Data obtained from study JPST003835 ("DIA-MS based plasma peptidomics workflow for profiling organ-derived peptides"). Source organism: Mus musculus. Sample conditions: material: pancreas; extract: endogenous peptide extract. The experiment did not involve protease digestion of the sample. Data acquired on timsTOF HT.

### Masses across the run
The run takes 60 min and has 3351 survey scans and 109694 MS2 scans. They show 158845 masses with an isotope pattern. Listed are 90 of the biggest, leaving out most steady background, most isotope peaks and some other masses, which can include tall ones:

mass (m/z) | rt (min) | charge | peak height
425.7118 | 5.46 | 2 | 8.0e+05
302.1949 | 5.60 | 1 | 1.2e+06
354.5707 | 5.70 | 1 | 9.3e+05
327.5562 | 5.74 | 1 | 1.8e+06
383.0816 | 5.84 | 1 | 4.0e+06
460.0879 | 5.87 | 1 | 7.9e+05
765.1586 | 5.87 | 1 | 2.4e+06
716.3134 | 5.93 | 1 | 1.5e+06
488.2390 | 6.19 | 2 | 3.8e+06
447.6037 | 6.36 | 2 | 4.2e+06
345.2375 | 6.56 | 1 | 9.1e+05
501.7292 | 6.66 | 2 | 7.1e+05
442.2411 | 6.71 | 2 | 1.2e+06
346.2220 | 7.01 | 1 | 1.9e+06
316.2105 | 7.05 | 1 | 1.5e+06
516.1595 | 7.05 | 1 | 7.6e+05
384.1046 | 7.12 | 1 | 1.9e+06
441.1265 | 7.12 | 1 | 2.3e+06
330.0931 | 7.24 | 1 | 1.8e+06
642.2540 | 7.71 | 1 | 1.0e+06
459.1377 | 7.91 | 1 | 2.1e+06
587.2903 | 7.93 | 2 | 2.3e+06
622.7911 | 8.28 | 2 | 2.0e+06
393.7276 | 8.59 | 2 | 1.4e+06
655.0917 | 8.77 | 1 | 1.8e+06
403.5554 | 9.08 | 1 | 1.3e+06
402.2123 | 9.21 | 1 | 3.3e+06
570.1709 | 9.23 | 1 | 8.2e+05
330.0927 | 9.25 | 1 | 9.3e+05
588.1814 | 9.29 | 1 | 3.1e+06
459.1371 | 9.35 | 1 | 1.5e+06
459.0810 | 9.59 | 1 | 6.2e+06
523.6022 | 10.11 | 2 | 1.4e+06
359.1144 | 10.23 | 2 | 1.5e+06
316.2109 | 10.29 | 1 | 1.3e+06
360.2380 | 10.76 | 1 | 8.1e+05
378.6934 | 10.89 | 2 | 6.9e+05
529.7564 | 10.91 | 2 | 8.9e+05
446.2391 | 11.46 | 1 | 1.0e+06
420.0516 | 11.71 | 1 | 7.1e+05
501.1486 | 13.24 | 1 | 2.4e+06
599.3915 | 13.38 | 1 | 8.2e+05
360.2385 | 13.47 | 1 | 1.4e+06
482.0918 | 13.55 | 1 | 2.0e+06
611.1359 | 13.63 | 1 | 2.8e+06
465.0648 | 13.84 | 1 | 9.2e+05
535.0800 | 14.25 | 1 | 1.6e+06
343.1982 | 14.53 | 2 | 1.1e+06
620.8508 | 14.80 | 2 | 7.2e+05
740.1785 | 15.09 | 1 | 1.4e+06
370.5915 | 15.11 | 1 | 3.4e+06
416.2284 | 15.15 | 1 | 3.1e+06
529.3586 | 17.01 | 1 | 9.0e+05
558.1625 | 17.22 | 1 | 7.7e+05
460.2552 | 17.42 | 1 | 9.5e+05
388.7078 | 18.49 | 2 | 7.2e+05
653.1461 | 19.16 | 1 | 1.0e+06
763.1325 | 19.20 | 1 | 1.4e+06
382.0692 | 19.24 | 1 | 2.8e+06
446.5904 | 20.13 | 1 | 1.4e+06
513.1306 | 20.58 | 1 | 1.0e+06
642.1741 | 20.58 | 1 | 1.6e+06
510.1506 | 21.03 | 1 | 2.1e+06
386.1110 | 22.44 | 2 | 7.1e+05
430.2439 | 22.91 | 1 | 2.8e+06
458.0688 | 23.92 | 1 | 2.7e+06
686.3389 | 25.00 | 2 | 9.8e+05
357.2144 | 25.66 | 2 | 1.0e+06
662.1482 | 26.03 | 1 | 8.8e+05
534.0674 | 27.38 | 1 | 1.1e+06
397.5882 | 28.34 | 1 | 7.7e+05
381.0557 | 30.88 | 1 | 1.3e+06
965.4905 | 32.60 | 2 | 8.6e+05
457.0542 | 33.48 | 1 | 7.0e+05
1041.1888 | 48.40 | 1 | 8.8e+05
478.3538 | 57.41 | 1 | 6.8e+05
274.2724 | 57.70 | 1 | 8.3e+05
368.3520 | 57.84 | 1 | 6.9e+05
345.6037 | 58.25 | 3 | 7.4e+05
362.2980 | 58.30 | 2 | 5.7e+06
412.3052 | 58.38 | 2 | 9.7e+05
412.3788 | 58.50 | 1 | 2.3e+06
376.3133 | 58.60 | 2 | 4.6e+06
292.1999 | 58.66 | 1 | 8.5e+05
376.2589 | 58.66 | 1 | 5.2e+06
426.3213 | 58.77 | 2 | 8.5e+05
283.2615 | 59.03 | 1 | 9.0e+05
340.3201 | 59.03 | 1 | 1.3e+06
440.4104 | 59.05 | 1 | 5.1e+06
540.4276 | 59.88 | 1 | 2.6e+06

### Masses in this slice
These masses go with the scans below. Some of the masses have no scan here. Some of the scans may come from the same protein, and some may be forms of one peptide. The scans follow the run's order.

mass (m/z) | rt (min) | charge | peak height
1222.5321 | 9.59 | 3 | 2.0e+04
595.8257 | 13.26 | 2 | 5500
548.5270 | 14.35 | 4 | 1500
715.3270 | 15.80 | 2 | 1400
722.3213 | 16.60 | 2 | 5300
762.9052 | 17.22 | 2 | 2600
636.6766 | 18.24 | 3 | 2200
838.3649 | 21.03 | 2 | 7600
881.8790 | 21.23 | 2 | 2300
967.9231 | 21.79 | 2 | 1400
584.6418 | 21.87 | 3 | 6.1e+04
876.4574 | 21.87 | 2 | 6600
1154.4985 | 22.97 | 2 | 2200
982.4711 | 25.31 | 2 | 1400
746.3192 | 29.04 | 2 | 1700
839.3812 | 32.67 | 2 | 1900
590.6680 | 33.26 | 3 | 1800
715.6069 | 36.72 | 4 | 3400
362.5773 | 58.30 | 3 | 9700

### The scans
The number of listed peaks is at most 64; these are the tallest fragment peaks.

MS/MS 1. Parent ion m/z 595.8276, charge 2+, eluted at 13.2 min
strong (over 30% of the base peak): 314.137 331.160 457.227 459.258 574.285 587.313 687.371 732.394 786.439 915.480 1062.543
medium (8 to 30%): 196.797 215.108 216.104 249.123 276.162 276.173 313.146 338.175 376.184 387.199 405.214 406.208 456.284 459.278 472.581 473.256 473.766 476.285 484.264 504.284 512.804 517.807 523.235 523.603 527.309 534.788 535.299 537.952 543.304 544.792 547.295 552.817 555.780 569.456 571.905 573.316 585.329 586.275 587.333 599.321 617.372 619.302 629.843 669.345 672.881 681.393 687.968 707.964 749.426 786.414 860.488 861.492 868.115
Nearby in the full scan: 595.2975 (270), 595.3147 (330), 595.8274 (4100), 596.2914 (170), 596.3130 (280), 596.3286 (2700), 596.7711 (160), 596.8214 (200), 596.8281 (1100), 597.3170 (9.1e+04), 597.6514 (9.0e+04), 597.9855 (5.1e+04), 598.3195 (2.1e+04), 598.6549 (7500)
Peak assignments: [(331.160, "y3"), (459.258, "y4"), (574.285, "y5"), (687.371, "y6"), (786.439, "y7"), (915.480, "y8"), (1062.543, "y9"), (276.173, "b2"), (405.214, "b3"), (504.284, "b4"), (617.372, "b5"), (732.394, "b6"), (860.488, "b7"), (543.304, "b9²⁺"), (314.137, "y3-NH3"), (387.199, "b3-H2O"), (534.788, "b9-NH3²⁺"), (476.285, "a4"), (587.313, "parent-NH3²⁺"), (456.284, "VIDK internal"), (457.227, "EVID internal")]
Candidate sequences: {"KFEVIDKPQS": 0.99}

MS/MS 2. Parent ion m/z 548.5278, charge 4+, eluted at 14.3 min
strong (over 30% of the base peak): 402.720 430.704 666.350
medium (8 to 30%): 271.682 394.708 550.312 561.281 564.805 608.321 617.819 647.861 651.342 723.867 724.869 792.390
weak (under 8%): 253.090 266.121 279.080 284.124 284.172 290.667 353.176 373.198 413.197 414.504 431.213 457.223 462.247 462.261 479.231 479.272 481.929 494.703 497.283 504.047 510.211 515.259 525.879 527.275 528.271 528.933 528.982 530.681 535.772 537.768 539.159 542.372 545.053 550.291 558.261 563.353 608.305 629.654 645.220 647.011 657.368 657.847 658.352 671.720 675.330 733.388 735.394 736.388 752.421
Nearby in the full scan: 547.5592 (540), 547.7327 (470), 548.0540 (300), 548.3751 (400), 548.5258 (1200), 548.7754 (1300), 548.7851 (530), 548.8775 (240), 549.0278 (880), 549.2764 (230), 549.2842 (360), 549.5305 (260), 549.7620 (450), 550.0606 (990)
Peak assignments: [(402.720, "y7²⁺"), (561.281, "y10²⁺"), (617.819, "y11²⁺"), (666.350, "y12²⁺"), (723.867, "y13²⁺"), (792.390, "y14²⁺"), (266.121, "b2"), (608.321, "b5"), (430.704, "b7²⁺"), (479.231, "b8²⁺"), (535.772, "b9²⁺"), (462.247, "b4-H2O"), (431.213, "LTTD internal")]
Candidate sequences: {"HQTIQHDPLTTDLRSSADR": 0.90}

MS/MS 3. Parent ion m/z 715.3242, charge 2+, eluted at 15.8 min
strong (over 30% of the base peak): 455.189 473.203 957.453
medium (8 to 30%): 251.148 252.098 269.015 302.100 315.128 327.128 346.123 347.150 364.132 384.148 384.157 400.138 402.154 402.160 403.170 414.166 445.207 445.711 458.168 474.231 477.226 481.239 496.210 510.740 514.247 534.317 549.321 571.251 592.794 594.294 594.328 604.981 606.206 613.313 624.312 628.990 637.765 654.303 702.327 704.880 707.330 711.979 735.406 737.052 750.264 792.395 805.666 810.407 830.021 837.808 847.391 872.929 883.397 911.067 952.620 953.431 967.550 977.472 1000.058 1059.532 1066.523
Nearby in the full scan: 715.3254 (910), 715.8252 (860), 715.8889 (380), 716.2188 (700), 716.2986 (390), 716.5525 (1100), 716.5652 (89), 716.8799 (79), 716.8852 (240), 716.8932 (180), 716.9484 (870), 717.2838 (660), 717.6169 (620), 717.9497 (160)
Peak assignments: [(364.132, "y3"), (477.226, "y4"), (702.327, "y6"), (957.453, "y9"), (402.160, "b4"), (473.203, "b5"), (953.431, "b10"), (1066.523, "b11"), (346.123, "y3-H2O"), (384.148, "b4-H2O"), (455.189, "b5-H2O"), (445.207, "a5"), (315.128, "AQD internal"), (481.239, "PTGPQ internal"), (594.328, "PTGPQL internal")]
Candidate sequences: {"SAQDAPTGPQLSEE": 0.90}

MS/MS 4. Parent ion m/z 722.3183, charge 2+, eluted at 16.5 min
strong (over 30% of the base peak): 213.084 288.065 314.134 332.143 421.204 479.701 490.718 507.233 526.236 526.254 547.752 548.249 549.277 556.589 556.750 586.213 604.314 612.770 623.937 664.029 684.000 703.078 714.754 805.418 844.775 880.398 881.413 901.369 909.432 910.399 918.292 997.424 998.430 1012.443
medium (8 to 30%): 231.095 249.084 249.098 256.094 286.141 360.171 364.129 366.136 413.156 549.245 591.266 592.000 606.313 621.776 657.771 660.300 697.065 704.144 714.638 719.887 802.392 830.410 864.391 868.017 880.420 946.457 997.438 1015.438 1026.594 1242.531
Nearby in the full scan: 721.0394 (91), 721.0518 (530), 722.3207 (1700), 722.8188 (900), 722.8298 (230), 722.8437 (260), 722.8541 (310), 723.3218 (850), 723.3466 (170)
Peak assignments: [(1015.438, "y9"), (332.143, "b3"), (526.254, "b5"), (880.398, "b8"), (901.369, "y8-NH3"), (997.424, "y9-H2O"), (998.430, "y9-NH3"), (314.134, "b3-H2O")]
Candidate sequences: {"TTEPPPEQMTESP": 0.90}

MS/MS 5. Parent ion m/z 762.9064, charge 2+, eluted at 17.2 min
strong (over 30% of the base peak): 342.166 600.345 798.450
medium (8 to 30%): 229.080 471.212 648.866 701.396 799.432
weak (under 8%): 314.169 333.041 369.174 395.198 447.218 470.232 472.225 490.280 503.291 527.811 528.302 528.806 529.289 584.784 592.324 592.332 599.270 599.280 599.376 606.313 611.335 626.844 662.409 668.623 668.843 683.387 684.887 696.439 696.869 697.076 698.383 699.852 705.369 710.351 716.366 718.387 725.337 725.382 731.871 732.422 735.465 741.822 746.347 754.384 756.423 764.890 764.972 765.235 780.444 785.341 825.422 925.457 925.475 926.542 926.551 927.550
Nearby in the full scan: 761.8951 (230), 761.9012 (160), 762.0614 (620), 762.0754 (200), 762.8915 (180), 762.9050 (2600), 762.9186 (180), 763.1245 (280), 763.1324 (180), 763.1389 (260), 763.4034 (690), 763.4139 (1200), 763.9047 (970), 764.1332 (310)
Peak assignments: [(503.291, "y5"), (600.345, "y6"), (701.396, "y7"), (798.450, "y8"), (926.542, "y9"), (527.811, "y10²⁺"), (592.324, "y11²⁺"), (648.866, "y12²⁺"), (229.080, "b2"), (342.166, "b3"), (471.212, "b4"), (599.270, "b5"), (925.457, "b8"), (668.843, "b12²⁺"), (725.382, "b13²⁺"), (683.387, "y7-H2O"), (780.444, "y8-H2O"), (314.169, "a3"), (754.384, "parent-NH3²⁺")]
Candidate sequences: {"(ac)-GEIEQKPTPASRLG": 0.99}

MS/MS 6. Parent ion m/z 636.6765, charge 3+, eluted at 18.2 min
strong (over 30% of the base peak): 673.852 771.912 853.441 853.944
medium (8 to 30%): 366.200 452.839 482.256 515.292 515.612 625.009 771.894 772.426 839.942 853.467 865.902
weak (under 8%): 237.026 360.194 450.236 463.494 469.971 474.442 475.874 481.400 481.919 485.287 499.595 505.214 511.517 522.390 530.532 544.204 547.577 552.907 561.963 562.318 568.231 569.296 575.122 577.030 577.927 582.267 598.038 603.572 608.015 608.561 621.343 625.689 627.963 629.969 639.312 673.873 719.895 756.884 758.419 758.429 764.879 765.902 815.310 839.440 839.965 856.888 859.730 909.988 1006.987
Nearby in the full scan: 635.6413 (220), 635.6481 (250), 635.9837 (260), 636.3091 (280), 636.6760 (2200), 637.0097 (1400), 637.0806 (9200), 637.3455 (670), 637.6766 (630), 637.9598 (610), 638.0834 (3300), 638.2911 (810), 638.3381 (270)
Peak assignments: [(366.200, "y3"), (562.318, "y5"), (673.852, "b13²⁺"), (771.912, "b15²⁺"), (853.441, "b16²⁺"), (909.988, "b17²⁺"), (360.194, "PVY internal"), (853.944, "b16²⁺ M+1")]
Candidate sequences: {"RKGNYSERVGAGAPVYLA": 0.60}

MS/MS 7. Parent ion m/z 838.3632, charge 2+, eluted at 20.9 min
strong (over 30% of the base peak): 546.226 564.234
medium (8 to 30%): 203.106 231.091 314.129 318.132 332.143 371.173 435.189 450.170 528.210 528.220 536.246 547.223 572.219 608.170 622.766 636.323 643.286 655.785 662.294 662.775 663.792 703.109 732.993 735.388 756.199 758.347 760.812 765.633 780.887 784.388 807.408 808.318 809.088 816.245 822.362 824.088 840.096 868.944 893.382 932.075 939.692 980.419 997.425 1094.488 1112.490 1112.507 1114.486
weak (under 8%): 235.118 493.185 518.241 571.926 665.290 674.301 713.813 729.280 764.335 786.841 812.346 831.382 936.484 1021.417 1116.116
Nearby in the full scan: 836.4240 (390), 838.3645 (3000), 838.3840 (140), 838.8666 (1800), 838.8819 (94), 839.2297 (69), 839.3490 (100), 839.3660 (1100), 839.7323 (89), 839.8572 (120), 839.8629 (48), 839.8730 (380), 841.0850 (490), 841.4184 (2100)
Against scan 4, this peptide measures about 232.09 Da heavier. Shifted by that mass: that scan's b3 to 564.234 (b5 here), b5 to 758.347 (b7 here), b8 to 1112.490 (b10 here).
Peak assignments: [(203.106, "y2"), (332.143, "y3"), (435.189, "b4"), (564.234, "b5"), (758.347, "b7"), (1112.490, "b10"), (314.129, "y3-H2O"), (997.425, "y9-H2O"), (546.226, "b5-H2O"), (643.286, "b6-H2O"), (1094.488, "b10-H2O"), (318.132, "TES internal")]
Candidate sequences: {"TMTTEPPPEQMTESP": 0.90}

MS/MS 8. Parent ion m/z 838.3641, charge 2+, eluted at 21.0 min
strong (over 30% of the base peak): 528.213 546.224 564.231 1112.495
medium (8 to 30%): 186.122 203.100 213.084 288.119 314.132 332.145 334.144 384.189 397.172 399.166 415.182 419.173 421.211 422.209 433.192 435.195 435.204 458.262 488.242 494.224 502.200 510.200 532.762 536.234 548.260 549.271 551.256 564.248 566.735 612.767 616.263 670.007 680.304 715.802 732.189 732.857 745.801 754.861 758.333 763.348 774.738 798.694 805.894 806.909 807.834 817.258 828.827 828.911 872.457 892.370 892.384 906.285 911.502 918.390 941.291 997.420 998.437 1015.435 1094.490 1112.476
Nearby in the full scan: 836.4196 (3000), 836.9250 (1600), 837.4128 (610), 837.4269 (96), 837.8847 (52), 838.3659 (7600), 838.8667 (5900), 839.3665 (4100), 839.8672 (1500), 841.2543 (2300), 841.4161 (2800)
Same precursor as scan 7 and at about the same time. Recurring here: that scan's b4, b5, b7, b10, y2 and y3.
Peak assignments: [(203.100, "y2"), (332.145, "y3"), (433.192, "y4"), (918.390, "y8"), (1015.435, "y9"), (334.144, "b3"), (435.195, "b4"), (564.231, "b5"), (758.333, "b7"), (1112.495, "b10"), (314.132, "y3-H2O"), (415.182, "y4-H2O"), (997.420, "y9-H2O"), (546.224, "b5-H2O"), (1094.490, "b10-H2O"), (421.211, "EPPP internal"), (680.304, "PPPEQM internal")]
Candidate sequences: {"TMTTEPPPEQMTESP": 0.99}

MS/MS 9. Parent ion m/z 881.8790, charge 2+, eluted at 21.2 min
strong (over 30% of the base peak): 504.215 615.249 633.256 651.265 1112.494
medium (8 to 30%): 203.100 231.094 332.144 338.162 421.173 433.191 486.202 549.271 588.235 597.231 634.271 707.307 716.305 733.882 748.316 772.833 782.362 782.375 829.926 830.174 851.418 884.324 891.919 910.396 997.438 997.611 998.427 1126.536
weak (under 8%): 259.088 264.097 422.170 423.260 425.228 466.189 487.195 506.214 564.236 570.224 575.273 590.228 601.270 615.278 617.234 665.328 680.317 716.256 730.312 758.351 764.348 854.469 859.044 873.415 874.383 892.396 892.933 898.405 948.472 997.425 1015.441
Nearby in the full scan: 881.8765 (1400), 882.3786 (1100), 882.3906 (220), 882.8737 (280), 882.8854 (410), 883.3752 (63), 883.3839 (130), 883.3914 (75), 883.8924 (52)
Compared with scan 8, the neutral mass is about 87.03 Da heavier. Recurring here: that scan's y2, y3, y4 and y9. Moved by the same mass: that scan's b3 to 421.173 (b4 here), b5 to 651.265 (b6 here).
Peak assignments: [(203.100, "y2"), (332.144, "y3"), (433.191, "y4"), (564.236, "y5"), (1015.441, "y9"), (1112.494, "y10"), (421.173, "b4"), (651.265, "b6"), (748.316, "b7"), (997.425, "y9-H2O"), (504.215, "b5-H2O"), (633.256, "b6-H2O"), (730.312, "b7-H2O"), (486.202, "PEQM internal")]
Candidate sequences: {"STMTTEPPPEQMTESP": 0.90}

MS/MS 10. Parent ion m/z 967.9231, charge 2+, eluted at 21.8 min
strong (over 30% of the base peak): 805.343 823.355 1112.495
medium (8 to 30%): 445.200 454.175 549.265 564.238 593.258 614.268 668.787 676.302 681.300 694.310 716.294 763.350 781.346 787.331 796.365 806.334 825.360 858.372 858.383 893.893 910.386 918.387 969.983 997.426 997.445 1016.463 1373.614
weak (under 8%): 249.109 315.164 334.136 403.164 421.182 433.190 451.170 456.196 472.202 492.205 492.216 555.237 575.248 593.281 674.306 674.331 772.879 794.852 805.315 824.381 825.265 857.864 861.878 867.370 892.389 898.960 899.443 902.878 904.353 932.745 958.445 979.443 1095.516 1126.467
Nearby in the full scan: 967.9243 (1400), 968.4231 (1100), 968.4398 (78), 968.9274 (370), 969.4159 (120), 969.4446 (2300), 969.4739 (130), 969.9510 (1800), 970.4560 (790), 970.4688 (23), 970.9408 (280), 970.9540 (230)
Compared with scan 9, the neutral mass is about 172.09 Da heavier. The peaks in common include scan 9's y4, y5 and y10. Moved by the same mass: scan 9's b4 to 593.258 (b6 here), b6 to 823.355 (b8 here).
Peak assignments: [(433.190, "y4"), (564.238, "y5"), (918.387, "y8"), (1112.495, "y10"), (492.216, "b5"), (593.258, "b6"), (694.310, "b7"), (823.355, "b8"), (997.426, "y9-H2O"), (575.248, "b6-H2O"), (676.302, "b7-H2O"), (805.343, "b8-H2O"), (549.265, "PPPEQ internal"), (716.294, "PEQMTE internal")]
Candidate sequences: {"ATSTMTTEPPPEQMTESP": 0.90}

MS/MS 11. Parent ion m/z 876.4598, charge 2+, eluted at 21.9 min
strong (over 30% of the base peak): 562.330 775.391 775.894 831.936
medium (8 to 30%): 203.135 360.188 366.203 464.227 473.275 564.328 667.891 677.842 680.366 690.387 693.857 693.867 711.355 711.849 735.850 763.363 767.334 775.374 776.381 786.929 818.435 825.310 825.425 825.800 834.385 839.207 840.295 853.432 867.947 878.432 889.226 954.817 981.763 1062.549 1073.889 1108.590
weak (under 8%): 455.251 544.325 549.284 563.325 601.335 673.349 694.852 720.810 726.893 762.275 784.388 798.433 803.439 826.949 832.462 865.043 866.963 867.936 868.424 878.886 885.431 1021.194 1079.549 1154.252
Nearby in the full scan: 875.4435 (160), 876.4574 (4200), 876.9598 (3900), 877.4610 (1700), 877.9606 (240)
Peak assignments: [(366.203, "y3"), (562.330, "y5"), (690.387, "y7"), (818.435, "y9"), (1062.549, "b10"), (693.857, "b14²⁺"), (775.391, "b15²⁺"), (831.936, "b16²⁺"), (867.947, "parent-NH3²⁺"), (473.275, "PVYL internal"), (775.894, "b15²⁺ M+1")]
Candidate sequences: {"KGNYSERVGAGAPVYLA": 0.90}

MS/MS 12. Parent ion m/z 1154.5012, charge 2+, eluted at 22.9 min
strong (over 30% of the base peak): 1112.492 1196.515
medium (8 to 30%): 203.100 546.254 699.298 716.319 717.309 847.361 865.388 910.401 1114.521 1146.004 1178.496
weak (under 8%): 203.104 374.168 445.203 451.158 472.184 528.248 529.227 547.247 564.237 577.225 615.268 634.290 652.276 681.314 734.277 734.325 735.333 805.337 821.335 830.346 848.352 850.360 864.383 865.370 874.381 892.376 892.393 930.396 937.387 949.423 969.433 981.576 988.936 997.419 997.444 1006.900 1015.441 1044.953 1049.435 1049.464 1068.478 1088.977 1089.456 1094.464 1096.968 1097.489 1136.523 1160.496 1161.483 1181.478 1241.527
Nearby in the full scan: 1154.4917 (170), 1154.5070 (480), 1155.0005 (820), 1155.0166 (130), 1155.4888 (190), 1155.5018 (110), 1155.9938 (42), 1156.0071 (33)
Relative to scan 10, the neutral mass is about 373.16 Da heavier. Shared peaks include scan 10's y5 and y10. Moved by the same mass: scan 10's b5 to 865.370 (b9 here), b8 to 1196.515 (b12 here).
Peak assignments: [(203.104, "y2"), (564.237, "y5"), (821.335, "y7"), (1015.441, "y9"), (1112.492, "y10"), (1241.527, "y11"), (374.168, "b4"), (445.203, "b5"), (546.254, "b6"), (734.325, "b8"), (865.370, "b9"), (1196.515, "b12"), (997.419, "y9-H2O"), (1094.464, "y10-H2O"), (528.248, "b6-H2O"), (529.227, "b6-NH3"), (615.268, "b7-H2O"), (716.319, "b8-H2O"), (717.309, "b8-NH3"), (847.361, "b9-H2O"), (848.352, "b9-NH3"), (1049.464, "b11-H2O"), (1178.496, "b12-H2O"), (1146.004, "parent-NH3²⁺")]
Candidate sequences: {"STANATSTMTTEPPPEQMTESP": 0.99}

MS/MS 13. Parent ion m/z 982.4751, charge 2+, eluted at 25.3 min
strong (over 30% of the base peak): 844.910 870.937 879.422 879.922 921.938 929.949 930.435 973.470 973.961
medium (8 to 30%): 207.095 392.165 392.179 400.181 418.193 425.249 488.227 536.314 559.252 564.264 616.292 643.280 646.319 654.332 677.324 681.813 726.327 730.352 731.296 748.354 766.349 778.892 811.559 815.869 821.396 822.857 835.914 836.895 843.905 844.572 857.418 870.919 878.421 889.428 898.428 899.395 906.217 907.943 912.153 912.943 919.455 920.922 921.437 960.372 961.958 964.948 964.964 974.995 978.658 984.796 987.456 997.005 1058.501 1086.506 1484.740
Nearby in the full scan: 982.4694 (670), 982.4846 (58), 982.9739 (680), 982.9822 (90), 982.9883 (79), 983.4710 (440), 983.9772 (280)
Peak assignments: [(207.095, "y2"), (392.179, "y4"), (564.264, "y6"), (878.421, "y9"), (425.249, "b5"), (654.332, "b8"), (987.456, "b11"), (1086.506, "b12"), (843.905, "b18²⁺"), (879.422, "b19²⁺"), (929.949, "b20²⁺"), (870.919, "b19-NH3²⁺"), (921.437, "b20-NH3²⁺"), (973.470, "parent-H2O²⁺"), (973.961, "parent-NH3²⁺")]
Candidate sequences: {"GAKPAGGDFGEVLNSTANATS": 0.90}

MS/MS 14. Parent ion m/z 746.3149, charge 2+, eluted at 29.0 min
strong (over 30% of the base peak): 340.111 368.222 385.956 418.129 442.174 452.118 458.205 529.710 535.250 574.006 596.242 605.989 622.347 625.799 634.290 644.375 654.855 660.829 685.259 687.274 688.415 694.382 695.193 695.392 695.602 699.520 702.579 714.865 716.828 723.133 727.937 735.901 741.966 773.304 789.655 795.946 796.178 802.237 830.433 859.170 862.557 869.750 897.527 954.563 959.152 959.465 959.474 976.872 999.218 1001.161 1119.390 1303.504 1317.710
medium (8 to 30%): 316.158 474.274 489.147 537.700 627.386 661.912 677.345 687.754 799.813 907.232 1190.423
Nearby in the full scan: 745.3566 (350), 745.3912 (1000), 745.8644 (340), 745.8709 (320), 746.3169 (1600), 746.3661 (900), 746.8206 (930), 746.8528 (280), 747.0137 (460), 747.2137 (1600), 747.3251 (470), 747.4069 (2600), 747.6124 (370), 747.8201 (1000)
Peak assignments: [(644.375, "y6"), (830.433, "y8"), (418.129, "b3"), (1119.390, "b9"), (1190.423, "b10"), (1303.504, "b11")]
Candidate sequences: {"(ac)-MEDEDGEDRALLG": 0.90}

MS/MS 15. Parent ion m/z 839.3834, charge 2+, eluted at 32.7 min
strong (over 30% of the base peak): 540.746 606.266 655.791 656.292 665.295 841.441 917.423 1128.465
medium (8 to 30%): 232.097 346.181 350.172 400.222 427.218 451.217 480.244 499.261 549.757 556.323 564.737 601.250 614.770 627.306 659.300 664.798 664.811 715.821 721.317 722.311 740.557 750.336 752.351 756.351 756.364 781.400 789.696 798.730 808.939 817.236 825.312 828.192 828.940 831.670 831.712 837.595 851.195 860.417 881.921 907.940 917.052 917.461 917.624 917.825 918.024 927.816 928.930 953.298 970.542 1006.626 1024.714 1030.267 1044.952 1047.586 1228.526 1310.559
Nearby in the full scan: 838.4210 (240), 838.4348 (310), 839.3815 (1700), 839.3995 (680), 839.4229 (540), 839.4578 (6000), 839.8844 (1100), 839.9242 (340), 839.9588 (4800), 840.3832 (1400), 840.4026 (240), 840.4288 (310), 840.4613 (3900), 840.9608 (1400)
Peak assignments: [(350.172, "y3"), (451.217, "y4"), (427.218, "b4"), (627.306, "b6"), (756.351, "b7"), (1128.465, "b11"), (480.244, "b5-H2O"), (1310.559, "b13-H2O")]
Candidate sequences: {"TEPVAEEGEDAVTMLS": 0.90}

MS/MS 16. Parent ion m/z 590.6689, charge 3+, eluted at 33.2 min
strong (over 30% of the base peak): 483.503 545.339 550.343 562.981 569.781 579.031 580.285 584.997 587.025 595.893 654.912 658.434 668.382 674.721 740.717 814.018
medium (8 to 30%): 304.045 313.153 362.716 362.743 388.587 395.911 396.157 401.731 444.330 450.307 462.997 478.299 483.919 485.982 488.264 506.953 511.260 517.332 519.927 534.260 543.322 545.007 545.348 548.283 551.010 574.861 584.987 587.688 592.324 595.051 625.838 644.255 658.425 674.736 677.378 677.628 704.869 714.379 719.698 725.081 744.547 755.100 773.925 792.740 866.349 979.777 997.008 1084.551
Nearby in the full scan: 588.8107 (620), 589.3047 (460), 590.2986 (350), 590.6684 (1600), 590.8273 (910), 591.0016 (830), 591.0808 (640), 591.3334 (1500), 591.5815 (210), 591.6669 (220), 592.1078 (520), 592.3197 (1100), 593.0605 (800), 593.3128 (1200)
Peak assignments: [(545.339, "y5"), (658.425, "y6"), (450.307, "y8²⁺"), (644.255, "b5"), (548.283, "b9-NH3²⁺"), (584.987, "parent-NH3³⁺")]
Candidate sequences: {"RNDEELNKLLGRVTI": 0.90}

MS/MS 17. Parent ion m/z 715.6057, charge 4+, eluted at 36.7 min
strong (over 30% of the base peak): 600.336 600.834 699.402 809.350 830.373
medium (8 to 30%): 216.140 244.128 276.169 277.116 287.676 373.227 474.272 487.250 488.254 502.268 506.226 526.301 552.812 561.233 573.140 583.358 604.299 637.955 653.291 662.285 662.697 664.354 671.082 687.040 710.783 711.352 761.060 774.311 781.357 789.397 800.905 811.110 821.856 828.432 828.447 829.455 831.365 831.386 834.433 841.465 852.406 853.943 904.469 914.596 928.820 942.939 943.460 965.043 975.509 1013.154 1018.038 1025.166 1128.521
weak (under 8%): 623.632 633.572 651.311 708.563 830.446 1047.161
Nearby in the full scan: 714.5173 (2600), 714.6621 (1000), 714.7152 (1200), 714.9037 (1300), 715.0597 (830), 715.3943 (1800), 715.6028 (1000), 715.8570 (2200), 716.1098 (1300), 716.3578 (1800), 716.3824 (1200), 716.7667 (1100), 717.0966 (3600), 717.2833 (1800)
Peak assignments: [(244.128, "y2"), (487.250, "y4"), (600.336, "y5"), (699.402, "y6"), (828.447, "y7"), (975.509, "y8"), (488.254, "y8²⁺"), (600.834, "y10²⁺"), (789.397, "y13²⁺"), (561.233, "b5"), (662.285, "b6"), (809.350, "b7"), (830.373, "b14²⁺"), (942.939, "b16²⁺"), (821.856, "b14-NH3²⁺"), (781.357, "a7"), (711.352, "parent-NH3⁴⁺"), (276.169, "FK internal"), (277.116, "FE internal"), (474.272, "PTFK internal"), (502.268, "PKFE internal"), (506.226, "KFDD internal")]
Candidate sequences: {"KGEMDTFPTFKFDDPKFEVIDKPQ": 0.90}

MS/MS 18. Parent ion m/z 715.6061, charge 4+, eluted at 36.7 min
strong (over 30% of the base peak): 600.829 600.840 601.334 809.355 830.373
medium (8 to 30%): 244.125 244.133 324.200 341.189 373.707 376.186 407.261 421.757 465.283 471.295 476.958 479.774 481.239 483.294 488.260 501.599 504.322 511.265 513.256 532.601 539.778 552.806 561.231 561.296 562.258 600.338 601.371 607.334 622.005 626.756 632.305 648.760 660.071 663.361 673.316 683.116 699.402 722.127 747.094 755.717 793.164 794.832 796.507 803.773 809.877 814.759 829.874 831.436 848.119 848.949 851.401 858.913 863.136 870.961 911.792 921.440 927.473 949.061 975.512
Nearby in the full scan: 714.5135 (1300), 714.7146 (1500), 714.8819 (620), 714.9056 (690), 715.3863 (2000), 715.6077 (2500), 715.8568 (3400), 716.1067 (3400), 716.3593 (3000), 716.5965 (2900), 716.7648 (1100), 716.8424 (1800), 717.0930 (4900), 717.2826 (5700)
Same precursor as scan 17 and at about the same time. The peaks in common include that scan's b7, b14²⁺, y2, y5, y6, y8, y8²⁺ and y10²⁺.
Peak assignments: [(244.133, "y2"), (600.338, "y5"), (699.402, "y6"), (975.512, "y8"), (488.260, "y8²⁺"), (600.840, "y10²⁺"), (561.231, "b5"), (809.355, "b7"), (830.373, "b14²⁺")]
Candidate sequences: {"KGEMDTFPTFKFDDPKFEVIDKPQ": 0.90}

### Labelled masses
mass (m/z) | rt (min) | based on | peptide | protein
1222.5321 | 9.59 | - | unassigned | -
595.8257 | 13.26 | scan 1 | KFEVIDKPQS | Atp5pf
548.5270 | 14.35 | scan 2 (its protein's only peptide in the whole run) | HQTIQHDPLTTDLRSSADR | Cxxc1 (rests on one peptide)
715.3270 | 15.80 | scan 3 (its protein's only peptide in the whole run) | SAQDAPTGPQLSEE | Ankmy2 (rests on one peptide)
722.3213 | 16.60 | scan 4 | TTEPPPEQMTESP | Tpd52
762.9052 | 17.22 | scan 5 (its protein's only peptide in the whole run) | (ac)-GEIEQKPTPASRLG | Farp1 (rests on one peptide)
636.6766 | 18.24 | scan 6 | RKGNYSERVGAGAPVYLA (uncertain) | H2ac4 (or a close relative), if the peptide is right
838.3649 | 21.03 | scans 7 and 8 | TMTTEPPPEQMTESP | Tpd52
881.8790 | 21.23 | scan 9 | STMTTEPPPEQMTESP | Tpd52
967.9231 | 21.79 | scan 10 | ATSTMTTEPPPEQMTESP | Tpd52
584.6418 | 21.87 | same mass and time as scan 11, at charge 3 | KGNYSERVGAGAPVYLA | H2ac4 (or a close relative)
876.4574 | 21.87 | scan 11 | KGNYSERVGAGAPVYLA | H2ac4 (or a close relative)
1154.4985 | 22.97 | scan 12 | STANATSTMTTEPPPEQMTESP | Tpd52
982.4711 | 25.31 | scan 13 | GAKPAGGDFGEVLNSTANATS | Tpd52
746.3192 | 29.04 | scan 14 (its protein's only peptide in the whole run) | (ac)-MEDEDGEDRALLG | Mfsd1 (rests on one peptide)
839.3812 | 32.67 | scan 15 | TEPVAEEGEDAVTMLS | Tpd52
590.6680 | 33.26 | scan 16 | RNDEELNKLLGRVTI | H2ac4 (or a close relative)
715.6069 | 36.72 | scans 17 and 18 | KGEMDTFPTFKFDDPKFEVIDKPQ | Atp5pf
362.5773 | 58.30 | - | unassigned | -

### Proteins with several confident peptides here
- Scans 1, 17 and 18: 2 peptides of ATP synthase peripheral stalk subunit F6, mitochondrial (Atp5pf, P97450). These scans cover residues 84-108 of its 108 residues.
- Scans 4, 7, 8, 9, 10, 12, 13 and 15: 7 peptides of Tumor protein D52 (Tpd52, Q62393). These scans cover residues 50-65 and 189-224 of its 224 residues.
- Scans 11 and 16: 2 peptides of Histone H2A type 1-B (H2ac4, C0HKE1). These scans cover residues 37-53 and 89-103 of its 130 residues. Each could also come from a close relative. Scan 6 may belong here too.